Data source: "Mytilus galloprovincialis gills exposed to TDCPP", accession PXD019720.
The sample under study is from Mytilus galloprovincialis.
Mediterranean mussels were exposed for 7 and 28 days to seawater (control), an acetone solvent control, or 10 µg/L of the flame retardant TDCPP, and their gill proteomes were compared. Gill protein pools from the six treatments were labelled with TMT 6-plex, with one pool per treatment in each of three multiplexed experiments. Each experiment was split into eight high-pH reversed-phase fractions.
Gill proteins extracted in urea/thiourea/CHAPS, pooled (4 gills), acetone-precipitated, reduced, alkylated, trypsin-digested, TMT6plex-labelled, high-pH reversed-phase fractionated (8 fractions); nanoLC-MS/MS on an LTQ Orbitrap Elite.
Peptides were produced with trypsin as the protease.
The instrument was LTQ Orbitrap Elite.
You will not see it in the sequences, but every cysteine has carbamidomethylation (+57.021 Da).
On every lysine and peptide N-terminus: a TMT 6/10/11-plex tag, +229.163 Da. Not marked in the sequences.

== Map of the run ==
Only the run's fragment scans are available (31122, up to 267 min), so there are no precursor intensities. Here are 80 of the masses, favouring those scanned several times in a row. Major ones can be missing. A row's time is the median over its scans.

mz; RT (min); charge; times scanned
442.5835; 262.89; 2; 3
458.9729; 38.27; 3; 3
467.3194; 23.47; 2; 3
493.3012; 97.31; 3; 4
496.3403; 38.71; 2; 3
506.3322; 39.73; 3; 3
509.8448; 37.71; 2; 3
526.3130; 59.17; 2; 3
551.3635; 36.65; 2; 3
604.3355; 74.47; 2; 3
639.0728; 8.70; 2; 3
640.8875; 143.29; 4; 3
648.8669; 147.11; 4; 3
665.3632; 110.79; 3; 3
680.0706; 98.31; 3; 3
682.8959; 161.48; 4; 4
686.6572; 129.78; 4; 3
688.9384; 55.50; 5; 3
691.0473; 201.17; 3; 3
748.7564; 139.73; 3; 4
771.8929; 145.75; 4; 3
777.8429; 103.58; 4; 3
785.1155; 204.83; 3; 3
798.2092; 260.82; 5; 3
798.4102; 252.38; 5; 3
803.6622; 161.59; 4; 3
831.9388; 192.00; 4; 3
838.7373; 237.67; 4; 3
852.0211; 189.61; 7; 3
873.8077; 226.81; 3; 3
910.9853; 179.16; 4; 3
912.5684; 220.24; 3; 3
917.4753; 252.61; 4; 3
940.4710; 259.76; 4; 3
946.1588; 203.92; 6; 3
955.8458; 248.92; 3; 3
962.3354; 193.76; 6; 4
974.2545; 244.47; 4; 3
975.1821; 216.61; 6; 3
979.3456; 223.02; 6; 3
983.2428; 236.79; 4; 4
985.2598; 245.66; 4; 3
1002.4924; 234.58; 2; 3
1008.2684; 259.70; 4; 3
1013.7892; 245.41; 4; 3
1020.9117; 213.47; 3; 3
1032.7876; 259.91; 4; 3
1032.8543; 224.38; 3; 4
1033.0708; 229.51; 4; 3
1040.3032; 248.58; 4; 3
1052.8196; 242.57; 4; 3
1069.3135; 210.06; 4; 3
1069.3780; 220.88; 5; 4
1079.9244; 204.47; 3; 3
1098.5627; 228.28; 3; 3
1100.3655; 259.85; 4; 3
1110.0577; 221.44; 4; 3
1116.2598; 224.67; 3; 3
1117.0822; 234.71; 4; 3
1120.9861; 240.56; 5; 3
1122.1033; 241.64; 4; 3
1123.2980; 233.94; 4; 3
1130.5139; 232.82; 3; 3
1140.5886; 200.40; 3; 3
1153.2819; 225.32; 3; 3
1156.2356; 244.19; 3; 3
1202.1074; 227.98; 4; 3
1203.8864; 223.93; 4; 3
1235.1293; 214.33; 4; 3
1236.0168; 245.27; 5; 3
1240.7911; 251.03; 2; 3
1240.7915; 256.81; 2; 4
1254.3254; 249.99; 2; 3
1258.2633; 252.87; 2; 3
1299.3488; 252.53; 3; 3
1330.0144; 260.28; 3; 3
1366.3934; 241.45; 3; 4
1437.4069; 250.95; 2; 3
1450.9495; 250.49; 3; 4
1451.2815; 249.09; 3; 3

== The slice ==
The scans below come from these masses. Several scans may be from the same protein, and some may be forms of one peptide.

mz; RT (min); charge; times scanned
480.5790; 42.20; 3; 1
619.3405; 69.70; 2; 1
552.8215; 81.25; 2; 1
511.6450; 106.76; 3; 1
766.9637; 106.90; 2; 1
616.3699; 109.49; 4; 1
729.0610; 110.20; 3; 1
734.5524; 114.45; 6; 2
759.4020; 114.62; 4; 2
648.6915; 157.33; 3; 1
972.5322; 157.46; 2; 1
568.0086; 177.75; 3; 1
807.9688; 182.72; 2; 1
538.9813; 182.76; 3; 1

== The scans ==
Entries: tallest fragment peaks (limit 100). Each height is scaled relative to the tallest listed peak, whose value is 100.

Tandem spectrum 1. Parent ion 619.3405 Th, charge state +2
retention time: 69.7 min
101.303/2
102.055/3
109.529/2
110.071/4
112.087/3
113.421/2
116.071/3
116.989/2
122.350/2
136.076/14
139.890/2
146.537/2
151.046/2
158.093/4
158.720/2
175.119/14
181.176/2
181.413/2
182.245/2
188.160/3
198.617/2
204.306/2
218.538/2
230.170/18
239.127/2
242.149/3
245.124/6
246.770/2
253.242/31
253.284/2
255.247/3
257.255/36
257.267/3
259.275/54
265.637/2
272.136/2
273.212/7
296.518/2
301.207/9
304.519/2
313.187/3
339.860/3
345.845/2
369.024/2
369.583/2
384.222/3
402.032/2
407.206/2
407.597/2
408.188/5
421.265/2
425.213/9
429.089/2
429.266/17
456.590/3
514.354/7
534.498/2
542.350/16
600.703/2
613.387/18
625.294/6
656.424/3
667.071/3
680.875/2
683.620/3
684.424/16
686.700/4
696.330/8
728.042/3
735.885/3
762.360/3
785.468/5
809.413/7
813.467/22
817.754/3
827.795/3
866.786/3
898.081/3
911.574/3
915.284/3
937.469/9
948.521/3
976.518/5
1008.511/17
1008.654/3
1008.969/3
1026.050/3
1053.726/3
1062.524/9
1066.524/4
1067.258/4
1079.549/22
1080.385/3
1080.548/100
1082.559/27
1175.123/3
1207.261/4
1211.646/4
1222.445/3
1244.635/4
Interpretation: AQIAAEYSR - 99%
From: Elongation factor 1-gamma (MGAL_10B038562, A0A8B6FH66)
Identified fragments: 102.055 = imm(E) | 112.087 = imm(R-NH3) | 136.076 = imm(Y) | 158.093 = y1-NH3+ | 175.119 = y1+ | 230.170 = intact tag | 245.124 = y2-NH3+ | 273.212 = a1+ | 301.207 = b1+ | 313.187 = internal-QIA | 384.222 = internal-QIAA | 407.206 = y3-H2O+ | 408.188 = y3-NH3+ | 425.213 = y3+ | 429.266 = b2+ | 514.354 = a3+ | 542.350 = b3+ | 613.387 = b4+ | 625.294 = y5+ | 684.424 = b5+ | 696.330 = y6+ | 785.468 = a6+ | 809.413 = y7+ | 813.467 = b6+ | 937.469 = y8+

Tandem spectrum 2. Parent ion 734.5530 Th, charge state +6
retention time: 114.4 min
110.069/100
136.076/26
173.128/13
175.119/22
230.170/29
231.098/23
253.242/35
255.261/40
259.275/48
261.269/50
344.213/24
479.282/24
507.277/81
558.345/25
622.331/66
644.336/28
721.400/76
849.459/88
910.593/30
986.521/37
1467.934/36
Interpretation: NYHTVTEIAYQPYKENSGREPLPGNVHQVGSGFVR - 60%
From: Protein phosphatase 1 regulatory subunit 32 (MGAL_10B083336, A0A8B6DUH0), if the peptide is right
Identified fragments: 110.069 = imm(H) | 136.076 = imm(Y) | 175.119 = y1+ | 230.170 = intact tag | 231.098 = internal-TE | 344.213 = b1+ | 479.282 = a2+ | 507.277 = b2+ | 622.331 = y6+ | 644.336 = b3+ | 721.400 = y7+ | 849.459 = y8+ | 986.521 = y9+

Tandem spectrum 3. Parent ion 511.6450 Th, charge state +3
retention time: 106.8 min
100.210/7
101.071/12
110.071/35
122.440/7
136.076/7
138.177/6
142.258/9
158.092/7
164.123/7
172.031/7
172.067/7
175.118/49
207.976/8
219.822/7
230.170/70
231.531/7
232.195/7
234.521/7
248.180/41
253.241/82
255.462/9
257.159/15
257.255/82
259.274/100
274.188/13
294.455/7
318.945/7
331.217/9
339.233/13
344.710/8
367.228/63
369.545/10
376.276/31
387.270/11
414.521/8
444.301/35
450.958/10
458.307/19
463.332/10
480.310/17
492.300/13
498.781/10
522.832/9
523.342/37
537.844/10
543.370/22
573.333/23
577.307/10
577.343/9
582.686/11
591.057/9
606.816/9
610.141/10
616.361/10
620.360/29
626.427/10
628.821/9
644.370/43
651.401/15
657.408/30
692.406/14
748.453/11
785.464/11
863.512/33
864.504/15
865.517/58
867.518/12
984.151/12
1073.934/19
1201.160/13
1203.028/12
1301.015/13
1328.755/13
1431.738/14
Interpretation: TLVNQPQFK - 99%
From: Elongation factor 1-gamma (MGAL_10B038562, A0A8B6FH66)
Identified fragments: 101.071 = imm(Q) | 230.170 = intact tag | 331.217 = b1+ | 376.276 = y1+ | 444.301 = b2+ | 523.342 = y2+ | 543.370 = b3+ | 651.401 = y3+ | 657.408 = b4+ | 748.453 = y4+ | 785.464 = b5+ | 864.504 = b6-H2O+

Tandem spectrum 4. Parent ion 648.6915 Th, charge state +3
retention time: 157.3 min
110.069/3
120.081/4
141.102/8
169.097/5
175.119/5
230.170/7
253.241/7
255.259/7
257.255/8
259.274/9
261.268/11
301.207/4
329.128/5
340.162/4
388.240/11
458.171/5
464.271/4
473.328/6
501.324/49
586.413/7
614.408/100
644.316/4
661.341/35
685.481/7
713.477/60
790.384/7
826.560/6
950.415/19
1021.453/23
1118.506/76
Interpretation: ASLLVIPACEPNQFR - 99%
From: Heparan sulfate proteoglycan 2 (Perlecan) (MGAL_10B082162, A0A8B6H9R0)
Identified fragments: 120.081 = imm(F) | 141.102 = internal-PA-CO | 169.097 = internal-PA | 175.119 = y1+ | 230.170 = intact tag | 301.207 = b1+ | 329.128 = internal-PAC | 340.162 = internal-PNQ | 388.240 = b2+ | 458.171 = internal-PACE | 473.328 = a3+ | 501.324 = b3+ | 586.413 = a4+ | 614.408 = b4+ | 644.316 = y5-NH3+ | 661.341 = y5+ | 685.481 = a5+ | 713.477 = b5+ | 790.384 = y6+ | 826.560 = b6+ | 950.415 = y7+ | 1021.453 = y8+ | 1118.506 = y9+

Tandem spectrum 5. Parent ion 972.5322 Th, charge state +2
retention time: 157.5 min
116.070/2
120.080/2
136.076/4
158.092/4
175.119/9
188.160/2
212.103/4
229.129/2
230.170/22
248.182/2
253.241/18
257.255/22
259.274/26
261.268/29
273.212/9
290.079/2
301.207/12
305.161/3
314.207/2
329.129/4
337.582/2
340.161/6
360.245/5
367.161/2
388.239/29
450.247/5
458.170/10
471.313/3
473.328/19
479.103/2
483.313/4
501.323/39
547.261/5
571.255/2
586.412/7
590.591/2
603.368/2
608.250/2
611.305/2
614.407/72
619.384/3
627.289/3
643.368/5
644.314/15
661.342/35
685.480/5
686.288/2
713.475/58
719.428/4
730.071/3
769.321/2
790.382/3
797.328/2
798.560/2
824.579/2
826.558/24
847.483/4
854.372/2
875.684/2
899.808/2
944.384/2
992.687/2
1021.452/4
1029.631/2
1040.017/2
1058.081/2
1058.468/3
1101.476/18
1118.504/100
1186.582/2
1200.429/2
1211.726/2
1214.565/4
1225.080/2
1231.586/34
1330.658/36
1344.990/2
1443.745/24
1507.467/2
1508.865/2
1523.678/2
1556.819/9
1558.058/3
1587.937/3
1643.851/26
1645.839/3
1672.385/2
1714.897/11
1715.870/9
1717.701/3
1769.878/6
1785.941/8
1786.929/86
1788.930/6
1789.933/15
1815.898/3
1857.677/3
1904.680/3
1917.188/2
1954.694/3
The same neutral mass as scan 4, in a different charge state and at about the same time. The peaks in common include scan 4's b4+, b5+, b6+, y1+, y5+, y6+, y8+ and y9+.
Interpretation: ASLLVIPACEPNQFR - 99%
From: Heparan sulfate proteoglycan 2 (Perlecan) (MGAL_10B082162, A0A8B6H9R0)
Identified fragments: 120.080 = imm(F) | 158.092 = y1-NH3+ | 175.119 = y1+ | 212.103 = internal-PN | 230.170 = intact tag | 273.212 = a1+ | 290.079 = internal-CE | 301.207 = b1+ | 305.161 = y2-NH3+ | 314.207 = internal-SLL | 329.129 = internal-PAC | 340.161 = internal-PNQ | 360.245 = a2+ | 388.239 = b2+ | 450.247 = y3+ | 458.170 = internal-PACE | 473.328 = a3+ | 483.313 = b3-H2O+ | 501.323 = b3+ | 547.261 = y4-NH3+ | 586.412 = a4+ | 614.407 = b4+ | 644.314 = y5-NH3+ | 661.342 = y5+ | 685.480 = a5+ | 713.475 = b5+ | 790.382 = y6+ | 798.560 = a6+ | 826.558 = b6+ | 1021.452 = y8+ | 1101.476 = y9-NH3+ | 1118.504 = y9+ | 1214.565 = y10-NH3+ | 1231.586 = y10+ | 1330.658 = y11+ | 1443.745 = y12+ | 1556.819 = y13+ | 1643.851 = y14+

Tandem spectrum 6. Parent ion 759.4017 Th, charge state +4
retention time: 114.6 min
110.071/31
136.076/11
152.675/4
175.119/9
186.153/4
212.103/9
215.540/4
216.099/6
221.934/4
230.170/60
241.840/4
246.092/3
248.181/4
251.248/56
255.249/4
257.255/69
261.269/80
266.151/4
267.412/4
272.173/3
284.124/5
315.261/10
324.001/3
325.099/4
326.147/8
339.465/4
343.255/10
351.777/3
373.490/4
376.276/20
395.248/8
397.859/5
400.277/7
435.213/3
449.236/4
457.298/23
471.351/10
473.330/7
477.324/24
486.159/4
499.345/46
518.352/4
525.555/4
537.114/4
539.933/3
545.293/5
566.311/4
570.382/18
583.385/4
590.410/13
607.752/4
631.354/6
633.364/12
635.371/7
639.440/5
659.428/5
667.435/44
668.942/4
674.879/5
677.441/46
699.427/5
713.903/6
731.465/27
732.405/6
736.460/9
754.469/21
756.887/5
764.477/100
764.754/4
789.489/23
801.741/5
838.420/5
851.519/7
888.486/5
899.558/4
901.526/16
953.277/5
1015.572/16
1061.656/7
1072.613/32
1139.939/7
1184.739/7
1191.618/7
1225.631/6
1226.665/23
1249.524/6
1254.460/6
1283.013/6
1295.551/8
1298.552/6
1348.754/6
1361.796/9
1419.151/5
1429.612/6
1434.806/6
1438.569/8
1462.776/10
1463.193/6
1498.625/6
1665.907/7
Interpretation: KSDPADYLNMTNPNNHSSLTK - 99%
From: Protein phosphatase 1 regulatory subunit 32 (MGAL_10B083336, A0A8B6DUH0)
Identified fragments: 110.071 = imm(H) | 136.076 = imm(Y) | 230.170 = intact tag | 284.124 = internal-DPA | 326.147 = internal-NPN | 376.276 = y1+ | 395.248 = b3++ | 477.324 = y2+ | 590.410 = y3+ | 659.428 = y4-H2O+ | 674.879 = b8++ | 677.441 = y4+ | 764.477 = y5+ | 789.489 = b3+ | 901.526 = y6+ | 1015.572 = y7+ | 1072.613 = b6+ | 1226.665 = y9+ | 1348.754 = b8+ | 1434.806 = a9+ | 1462.776 = b9+

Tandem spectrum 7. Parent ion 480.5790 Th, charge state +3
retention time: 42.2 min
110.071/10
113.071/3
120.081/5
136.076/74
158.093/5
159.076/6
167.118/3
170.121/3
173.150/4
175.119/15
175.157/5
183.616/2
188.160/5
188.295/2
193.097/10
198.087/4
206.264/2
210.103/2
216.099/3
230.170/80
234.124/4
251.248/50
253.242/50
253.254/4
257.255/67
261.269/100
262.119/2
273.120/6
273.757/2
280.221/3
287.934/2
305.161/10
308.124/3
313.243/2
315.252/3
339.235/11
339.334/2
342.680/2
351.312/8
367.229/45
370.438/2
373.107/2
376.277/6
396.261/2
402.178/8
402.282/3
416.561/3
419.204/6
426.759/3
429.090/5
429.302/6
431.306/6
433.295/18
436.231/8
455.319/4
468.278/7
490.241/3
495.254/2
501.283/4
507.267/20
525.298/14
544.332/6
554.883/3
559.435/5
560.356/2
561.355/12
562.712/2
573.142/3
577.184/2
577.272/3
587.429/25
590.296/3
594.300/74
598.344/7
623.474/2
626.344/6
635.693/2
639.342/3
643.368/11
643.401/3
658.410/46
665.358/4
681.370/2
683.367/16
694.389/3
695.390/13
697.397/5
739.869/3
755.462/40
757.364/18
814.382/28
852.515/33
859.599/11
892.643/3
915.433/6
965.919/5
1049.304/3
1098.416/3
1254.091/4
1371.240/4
Interpretation: HTGTGYSANFR - 99%
From: Protein phosphatase 1 regulatory subunit 32 (MGAL_10B083336, A0A8B6DUH0)
Identified fragments: 110.071 = imm(H) | 120.081 = imm(F) | 136.076 = imm(Y) | 158.093 = y1-NH3+ | 175.119 = y1+ | 198.087 = internal-GTG-H2O | 210.103 = y3-NH3++ | 216.099 = internal-GTG | 230.170 = intact tag | 273.120 = internal-SAN | 305.161 = y2-NH3+ | 308.124 = internal-GYS | 339.235 = a1+ | 367.229 = b1+ | 419.204 = y3-NH3+ | 436.231 = y3+ | 468.278 = b2+ | 490.241 = y4-NH3+ | 507.267 = y4+ | 525.298 = b3+ | 577.272 = y5-NH3+ | 594.300 = y5+ | 626.344 = b4+ | 665.358 = b5-H2O+ | 683.367 = b5+ | 757.364 = y6+ | 814.382 = y7+ | 915.433 = y8+

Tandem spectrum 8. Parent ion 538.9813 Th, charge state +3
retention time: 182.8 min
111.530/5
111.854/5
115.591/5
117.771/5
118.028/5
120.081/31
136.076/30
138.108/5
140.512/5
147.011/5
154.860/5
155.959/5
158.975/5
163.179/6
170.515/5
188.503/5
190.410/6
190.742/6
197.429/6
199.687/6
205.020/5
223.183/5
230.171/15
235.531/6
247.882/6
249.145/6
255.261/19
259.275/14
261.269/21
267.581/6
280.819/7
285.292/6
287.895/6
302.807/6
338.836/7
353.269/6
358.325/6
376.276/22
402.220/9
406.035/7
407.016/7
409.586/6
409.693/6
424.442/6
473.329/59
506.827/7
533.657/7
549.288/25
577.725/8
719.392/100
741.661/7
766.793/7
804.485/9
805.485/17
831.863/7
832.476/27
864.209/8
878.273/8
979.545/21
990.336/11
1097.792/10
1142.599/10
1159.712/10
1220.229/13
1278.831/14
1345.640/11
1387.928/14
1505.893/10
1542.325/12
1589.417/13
Interpretation: GDFIGIFYPK - 99%
From: Heparan sulfate proteoglycan 2 (Perlecan) (MGAL_10B082162, A0A8B6H9R0)
Identified fragments: 120.081 = imm(F) | 136.076 = imm(Y) | 230.171 = intact tag | 376.276 = y1+ | 402.220 = b2+ | 473.329 = y2+ | 549.288 = b3+ | 719.392 = b5+ | 804.485 = a6+ | 832.476 = b6+ | 979.545 = b7+ | 1142.599 = b8+

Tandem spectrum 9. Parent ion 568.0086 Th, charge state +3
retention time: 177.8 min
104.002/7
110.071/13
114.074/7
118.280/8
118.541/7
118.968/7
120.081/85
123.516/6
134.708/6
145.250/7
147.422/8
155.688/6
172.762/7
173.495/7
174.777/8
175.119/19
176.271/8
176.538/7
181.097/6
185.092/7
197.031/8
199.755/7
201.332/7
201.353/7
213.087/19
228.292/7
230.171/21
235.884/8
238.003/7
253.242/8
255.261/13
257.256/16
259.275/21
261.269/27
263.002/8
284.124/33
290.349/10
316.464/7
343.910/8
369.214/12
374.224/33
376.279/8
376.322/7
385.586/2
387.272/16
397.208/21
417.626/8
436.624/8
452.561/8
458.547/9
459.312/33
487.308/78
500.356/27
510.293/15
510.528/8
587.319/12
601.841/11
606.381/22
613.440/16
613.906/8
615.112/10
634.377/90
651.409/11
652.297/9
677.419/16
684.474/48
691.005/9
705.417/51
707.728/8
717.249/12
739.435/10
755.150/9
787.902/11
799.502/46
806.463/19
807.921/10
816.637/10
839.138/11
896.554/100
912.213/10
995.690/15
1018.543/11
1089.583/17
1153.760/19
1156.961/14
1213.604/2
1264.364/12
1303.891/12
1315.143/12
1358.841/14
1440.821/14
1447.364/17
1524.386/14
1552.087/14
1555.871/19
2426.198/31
Interpretation: GSIFATPDAIIIVR - 99%
From: Heparan sulfate proteoglycan 2 (Perlecan) (MGAL_10B082162, A0A8B6H9R0)
Identified fragments: 120.081 = imm(F) | 175.119 = y1+ | 185.092 = internal-PD-CO | 213.087 = internal-PD | 230.171 = intact tag | 284.124 = internal-PDA | 374.224 = b2+ | 387.272 = y3+ | 397.208 = internal-PDAI | 459.312 = a3+ | 487.308 = b3+ | 500.356 = y4+ | 510.293 = internal-PDAII | 606.381 = a4+ | 613.440 = y5+ | 634.377 = b4+ | 677.419 = a5+ | 684.474 = y6+ | 705.417 = b5+ | 799.502 = y7+ | 806.463 = b6+ | 896.554 = y8+ | 1018.543 = b8+ | 1089.583 = b9+

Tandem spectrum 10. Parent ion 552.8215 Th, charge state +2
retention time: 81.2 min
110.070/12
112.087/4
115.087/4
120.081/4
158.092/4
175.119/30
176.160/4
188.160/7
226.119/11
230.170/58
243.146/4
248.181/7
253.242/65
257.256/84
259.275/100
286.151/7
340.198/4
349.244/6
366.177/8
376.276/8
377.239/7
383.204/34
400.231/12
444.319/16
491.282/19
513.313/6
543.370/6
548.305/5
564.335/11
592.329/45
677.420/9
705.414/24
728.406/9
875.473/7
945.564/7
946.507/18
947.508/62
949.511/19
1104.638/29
Interpretation: FNTLPQR - 99%
From: Heparan sulfate proteoglycan 2 (Perlecan) (MGAL_10B082162, A0A8B6H9R0)
Identified fragments: 112.087 = imm(R-NH3) | 120.081 = imm(F) | 158.092 = y1-NH3+ | 175.119 = y1+ | 230.170 = intact tag | 286.151 = y2-NH3+ | 349.244 = a1+ | 377.239 = b1+ | 383.204 = y3-NH3+ | 400.231 = y3+ | 491.282 = b2+ | 513.313 = y4+ | 564.335 = a3+ | 592.329 = b3+ | 677.420 = a4+ | 705.414 = b4+ | 728.406 = y6+ | 1104.638 = precursor+

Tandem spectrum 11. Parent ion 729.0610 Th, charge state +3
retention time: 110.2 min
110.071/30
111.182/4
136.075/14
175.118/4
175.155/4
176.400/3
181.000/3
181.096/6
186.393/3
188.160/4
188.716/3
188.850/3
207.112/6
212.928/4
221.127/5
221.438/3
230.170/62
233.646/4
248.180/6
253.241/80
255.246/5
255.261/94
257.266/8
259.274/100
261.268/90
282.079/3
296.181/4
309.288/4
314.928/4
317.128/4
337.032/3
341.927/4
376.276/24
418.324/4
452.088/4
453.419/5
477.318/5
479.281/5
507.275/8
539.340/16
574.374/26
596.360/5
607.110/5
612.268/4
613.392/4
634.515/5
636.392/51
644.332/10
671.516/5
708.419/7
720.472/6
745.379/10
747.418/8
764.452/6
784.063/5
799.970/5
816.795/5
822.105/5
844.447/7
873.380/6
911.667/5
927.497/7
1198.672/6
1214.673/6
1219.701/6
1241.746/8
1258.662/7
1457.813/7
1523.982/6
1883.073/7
Interpretation: NYHTVTEIAYQPYK - 99%
From: Protein phosphatase 1 regulatory subunit 32 (MGAL_10B083336, A0A8B6DUH0)
Identified fragments: 110.071 = imm(H) | 136.075 = imm(Y) | 230.170 = intact tag | 376.276 = y1+ | 479.281 = a2+ | 507.275 = b2+ | 539.340 = y2+ | 636.392 = y3+ | 644.332 = b3+ | 745.379 = b4+ | 747.418 = y4-NH3+ | 764.452 = y4+ | 844.447 = b5+ | 927.497 = y5+ | 1258.662 = b9+

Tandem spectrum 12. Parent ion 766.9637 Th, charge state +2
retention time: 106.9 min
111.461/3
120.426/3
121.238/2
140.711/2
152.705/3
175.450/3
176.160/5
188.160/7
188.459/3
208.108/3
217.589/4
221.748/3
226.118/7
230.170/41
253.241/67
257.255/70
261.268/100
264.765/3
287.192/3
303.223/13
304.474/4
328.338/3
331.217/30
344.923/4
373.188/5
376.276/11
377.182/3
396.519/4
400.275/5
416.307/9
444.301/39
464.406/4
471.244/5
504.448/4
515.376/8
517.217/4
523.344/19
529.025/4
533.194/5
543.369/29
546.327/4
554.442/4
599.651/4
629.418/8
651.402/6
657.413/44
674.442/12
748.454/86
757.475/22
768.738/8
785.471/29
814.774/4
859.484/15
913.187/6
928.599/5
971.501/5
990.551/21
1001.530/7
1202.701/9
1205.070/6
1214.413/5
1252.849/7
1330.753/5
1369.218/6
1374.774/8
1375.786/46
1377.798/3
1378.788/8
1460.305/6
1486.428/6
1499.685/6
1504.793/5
Same neutral mass as scan 3, in a different charge state and at about the same time. Recurring here: scan 3's b2+, b3+, b4+, b5+, y1+, y2+, y3+ and y4+.
Interpretation: TLVNQPQFK - 99%
From: Elongation factor 1-gamma (MGAL_10B038562, A0A8B6FH66)
Identified fragments: 230.170 = intact tag | 303.223 = a1+ | 331.217 = b1+ | 373.188 = internal-PQF | 376.276 = y1+ | 416.307 = a2+ | 444.301 = b2+ | 515.376 = a3+ | 523.344 = y2+ | 543.369 = b3+ | 629.418 = a4+ | 651.402 = y3+ | 657.413 = b4+ | 748.454 = y4+ | 757.475 = a5+ | 785.471 = b5+ | 859.484 = y5-NH3+ | 990.551 = y6+ | 1202.701 = y8+

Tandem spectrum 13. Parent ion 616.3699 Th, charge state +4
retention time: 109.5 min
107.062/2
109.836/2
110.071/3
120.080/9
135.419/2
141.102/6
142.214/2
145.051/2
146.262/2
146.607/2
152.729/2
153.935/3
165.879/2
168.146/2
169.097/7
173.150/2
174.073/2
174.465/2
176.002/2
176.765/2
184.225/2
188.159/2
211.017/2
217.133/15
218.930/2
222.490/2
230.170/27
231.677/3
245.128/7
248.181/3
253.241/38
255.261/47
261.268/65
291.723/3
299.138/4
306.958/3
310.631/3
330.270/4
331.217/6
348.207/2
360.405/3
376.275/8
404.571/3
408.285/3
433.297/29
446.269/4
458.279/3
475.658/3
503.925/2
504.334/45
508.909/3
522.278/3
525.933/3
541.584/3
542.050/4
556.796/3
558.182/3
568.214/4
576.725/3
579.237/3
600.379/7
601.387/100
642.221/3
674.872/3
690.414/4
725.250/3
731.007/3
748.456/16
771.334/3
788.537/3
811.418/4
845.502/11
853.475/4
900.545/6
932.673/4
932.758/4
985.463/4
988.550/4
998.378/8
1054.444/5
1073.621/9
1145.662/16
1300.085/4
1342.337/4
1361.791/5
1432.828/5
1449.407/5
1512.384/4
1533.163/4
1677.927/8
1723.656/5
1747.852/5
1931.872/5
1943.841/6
Interpretation: KNEKDPFAPFPAGK - 90%
From: Elongation factor 1-gamma (MGAL_10B038562, A0A8B6FH66)
Identified fragments: 120.080 = imm(F) | 230.170 = intact tag | 376.275 = y1+ | 433.297 = y2+ | 504.334 = y3+ | 601.387 = y4+ | 748.456 = y5+ | 845.502 = y6+

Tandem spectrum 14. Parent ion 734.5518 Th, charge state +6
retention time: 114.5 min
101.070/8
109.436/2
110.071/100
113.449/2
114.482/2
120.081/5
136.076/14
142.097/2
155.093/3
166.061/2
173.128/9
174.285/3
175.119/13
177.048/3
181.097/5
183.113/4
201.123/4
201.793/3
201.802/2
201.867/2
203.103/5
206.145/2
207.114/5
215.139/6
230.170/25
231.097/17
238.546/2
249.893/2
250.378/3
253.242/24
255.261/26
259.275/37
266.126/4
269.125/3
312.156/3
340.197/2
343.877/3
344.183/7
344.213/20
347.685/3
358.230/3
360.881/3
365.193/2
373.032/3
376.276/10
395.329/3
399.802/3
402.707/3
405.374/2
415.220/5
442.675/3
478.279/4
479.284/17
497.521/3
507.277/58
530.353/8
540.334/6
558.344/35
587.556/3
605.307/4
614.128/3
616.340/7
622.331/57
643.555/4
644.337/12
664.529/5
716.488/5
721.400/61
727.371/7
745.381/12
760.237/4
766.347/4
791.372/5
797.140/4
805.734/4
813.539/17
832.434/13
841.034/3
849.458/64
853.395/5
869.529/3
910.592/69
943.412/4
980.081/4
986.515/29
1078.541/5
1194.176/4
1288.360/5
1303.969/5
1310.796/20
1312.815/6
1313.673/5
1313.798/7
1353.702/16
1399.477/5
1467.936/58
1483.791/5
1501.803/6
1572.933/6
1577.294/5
Relative to scan 11, the neutral mass is about 2217.11 Da heavier. The peaks in common include scan 11's b2+, b3+ and b4+.
Interpretation: NYHTVTEIAYQPYKENSGREPLPGNVHQVGSGFVR - 90%
From: Protein phosphatase 1 regulatory subunit 32 (MGAL_10B083336, A0A8B6DUH0)
Identified fragments: 101.070 = imm(Q) | 110.071 = imm(H) | 120.081 = imm(F) | 136.076 = imm(Y) | 173.128 = internal-TV-CO | 175.119 = y1+ | 183.113 = internal-TV-H2O | 201.123 = internal-TV | 203.103 = internal-TE-CO | 230.170 = intact tag | 231.097 = internal-TE | 266.126 = internal-HQ | 269.125 = internal-PGN | 344.183 = internal-TEI | 344.213 = b1+ | 365.193 = internal-VHQ | 415.220 = internal-TEIA | 478.279 = y4+ | 479.284 = a2+ | 507.277 = b2+ | 605.307 = y6-NH3+ | 616.340 = a3+ | 622.331 = y6+ | 644.337 = b3+ | 721.400 = y7+ | 727.371 = b4-H2O+ | 745.381 = b4+ | 832.434 = y8-NH3+ | 849.458 = y8+ | 986.515 = y9+ | 1353.702 = y13+

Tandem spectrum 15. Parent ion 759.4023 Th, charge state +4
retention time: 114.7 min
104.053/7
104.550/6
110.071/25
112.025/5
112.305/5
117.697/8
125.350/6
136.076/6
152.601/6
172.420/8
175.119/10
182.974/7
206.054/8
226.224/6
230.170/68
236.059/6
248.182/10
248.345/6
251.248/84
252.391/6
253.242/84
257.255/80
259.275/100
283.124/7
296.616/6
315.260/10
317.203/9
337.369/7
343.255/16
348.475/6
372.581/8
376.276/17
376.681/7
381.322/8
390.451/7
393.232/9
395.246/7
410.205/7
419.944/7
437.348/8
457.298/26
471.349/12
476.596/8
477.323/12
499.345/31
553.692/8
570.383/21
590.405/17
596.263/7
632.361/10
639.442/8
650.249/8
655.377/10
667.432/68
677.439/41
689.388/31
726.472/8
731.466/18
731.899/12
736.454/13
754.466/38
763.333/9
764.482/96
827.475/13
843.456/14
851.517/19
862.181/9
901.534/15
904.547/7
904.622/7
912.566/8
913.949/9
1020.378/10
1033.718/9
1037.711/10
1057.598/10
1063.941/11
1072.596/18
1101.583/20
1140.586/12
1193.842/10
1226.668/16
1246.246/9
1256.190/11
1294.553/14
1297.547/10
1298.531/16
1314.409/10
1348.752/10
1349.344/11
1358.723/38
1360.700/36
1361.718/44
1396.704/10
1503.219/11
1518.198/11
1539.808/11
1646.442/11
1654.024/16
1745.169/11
The same precursor as scan 6 and at about the same time. Recurring here: that scan's b6+, b8+, y1+, y2+, y3+, y4+, y6+ and y9+.
Interpretation: KSDPADYLNMTNPNNHSSLTK - 98%
From: Protein phosphatase 1 regulatory subunit 32 (MGAL_10B083336, A0A8B6DUH0)
Identified fragments: 104.053 = imm(M) | 110.071 = imm(H) | 136.076 = imm(Y) | 230.170 = intact tag | 376.276 = y1+ | 395.246 = b3++ | 477.323 = y2+ | 590.405 = y3+ | 677.439 = y4+ | 731.899 = b9++ | 901.534 = y6+ | 1072.596 = b6+ | 1226.668 = y9+ | 1348.752 = b8+

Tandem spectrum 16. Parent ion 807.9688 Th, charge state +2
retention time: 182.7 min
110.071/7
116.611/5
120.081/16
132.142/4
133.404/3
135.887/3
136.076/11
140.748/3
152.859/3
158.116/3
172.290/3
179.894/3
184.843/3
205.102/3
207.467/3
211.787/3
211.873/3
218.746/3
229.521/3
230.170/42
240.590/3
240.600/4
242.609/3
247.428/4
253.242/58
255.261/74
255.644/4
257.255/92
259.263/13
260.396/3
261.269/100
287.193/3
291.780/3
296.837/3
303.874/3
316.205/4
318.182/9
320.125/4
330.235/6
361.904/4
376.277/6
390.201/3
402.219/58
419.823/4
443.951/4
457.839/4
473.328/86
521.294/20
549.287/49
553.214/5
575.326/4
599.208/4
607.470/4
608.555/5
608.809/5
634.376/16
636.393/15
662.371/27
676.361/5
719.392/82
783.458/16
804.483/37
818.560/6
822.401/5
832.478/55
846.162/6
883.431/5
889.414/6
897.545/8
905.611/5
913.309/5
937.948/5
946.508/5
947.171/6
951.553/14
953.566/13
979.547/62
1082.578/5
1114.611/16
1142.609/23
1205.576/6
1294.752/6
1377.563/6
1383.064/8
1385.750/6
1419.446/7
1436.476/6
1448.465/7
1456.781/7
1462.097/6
Same neutral mass as scan 8, at another charge and at about the same time. The peaks in common include scan 8's b2+, b3+, b5+, b6+, b7+, b8+, y1+ and y2+.
Interpretation: GDFIGIFYPK - 99%
From: Heparan sulfate proteoglycan 2 (Perlecan) (MGAL_10B082162, A0A8B6H9R0)
Identified fragments: 120.081 = imm(F) | 136.076 = imm(Y) | 230.170 = intact tag | 287.193 = b1+ | 318.182 = internal-FIG | 376.277 = y1+ | 402.219 = b2+ | 473.328 = y2+ | 521.294 = a3+ | 549.287 = b3+ | 634.376 = a4+ | 636.393 = y3+ | 662.371 = b4+ | 719.392 = b5+ | 783.458 = y4+ | 804.483 = a6+ | 832.478 = b6+ | 951.553 = a7+ | 953.566 = y6+ | 979.547 = b7+ | 1114.611 = a8+ | 1142.609 = b8+

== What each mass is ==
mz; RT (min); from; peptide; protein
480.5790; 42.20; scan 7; HTGTGYSANFR; Protein phosphatase 1 regulatory subunit 32 (A0A8B6DUH0)
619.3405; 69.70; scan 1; AQIAAEYSR; Elongation factor 1-gamma (A0A8B6FH66)
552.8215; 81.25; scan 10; FNTLPQR; Heparan sulfate proteoglycan 2 (Perlecan) (A0A8B6H9R0)
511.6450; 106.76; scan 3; TLVNQPQFK; Elongation factor 1-gamma (A0A8B6FH66)
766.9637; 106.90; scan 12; TLVNQPQFK; Elongation factor 1-gamma (A0A8B6FH66)
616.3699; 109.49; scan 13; KNEKDPFAPFPAGK; Elongation factor 1-gamma (A0A8B6FH66)
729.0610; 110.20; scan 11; NYHTVTEIAYQPYK; Protein phosphatase 1 regulatory subunit 32 (A0A8B6DUH0)
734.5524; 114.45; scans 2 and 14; NYHTVTEIAYQPYKENSGREPLPGNVHQVGSGFVR; Protein phosphatase 1 regulatory subunit 32 (A0A8B6DUH0)
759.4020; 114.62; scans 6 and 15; KSDPADYLNMTNPNNHSSLTK; Protein phosphatase 1 regulatory subunit 32 (A0A8B6DUH0)
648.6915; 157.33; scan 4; ASLLVIPACEPNQFR; Heparan sulfate proteoglycan 2 (Perlecan) (A0A8B6H9R0)
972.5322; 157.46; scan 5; ASLLVIPACEPNQFR; Heparan sulfate proteoglycan 2 (Perlecan) (A0A8B6H9R0)
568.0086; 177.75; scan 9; GSIFATPDAIIIVR; Heparan sulfate proteoglycan 2 (Perlecan) (A0A8B6H9R0)
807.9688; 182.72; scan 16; GDFIGIFYPK; Heparan sulfate proteoglycan 2 (Perlecan) (A0A8B6H9R0)
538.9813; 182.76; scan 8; GDFIGIFYPK; Heparan sulfate proteoglycan 2 (Perlecan) (A0A8B6H9R0)

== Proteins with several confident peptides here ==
- Scans 1, 3, 12 and 13: 3 peptides of Elongation factor 1-gamma (MGAL_10B038562, A0A8B6FH66). These scans cover residues 18-26, 189-197 and 261-274 of its 422 residues.
- Scans 4, 5, 8, 9, 10 and 16: 4 peptides of Heparan sulfate proteoglycan 2 (Perlecan) (MGAL_10B082162, A0A8B6H9R0). These scans cover residues 284-293, 682-696, 1139-1152 and 1642-1648 of its 2284 residues.
- Scans 6, 7, 11, 14 and 15: 4 peptides of Protein phosphatase 1 regulatory subunit 32 (MGAL_10B083336, A0A8B6DUH0). These scans cover residues 38-48, 72-106 and 303-323 of its 458 residues. Scan 2 may belong here too.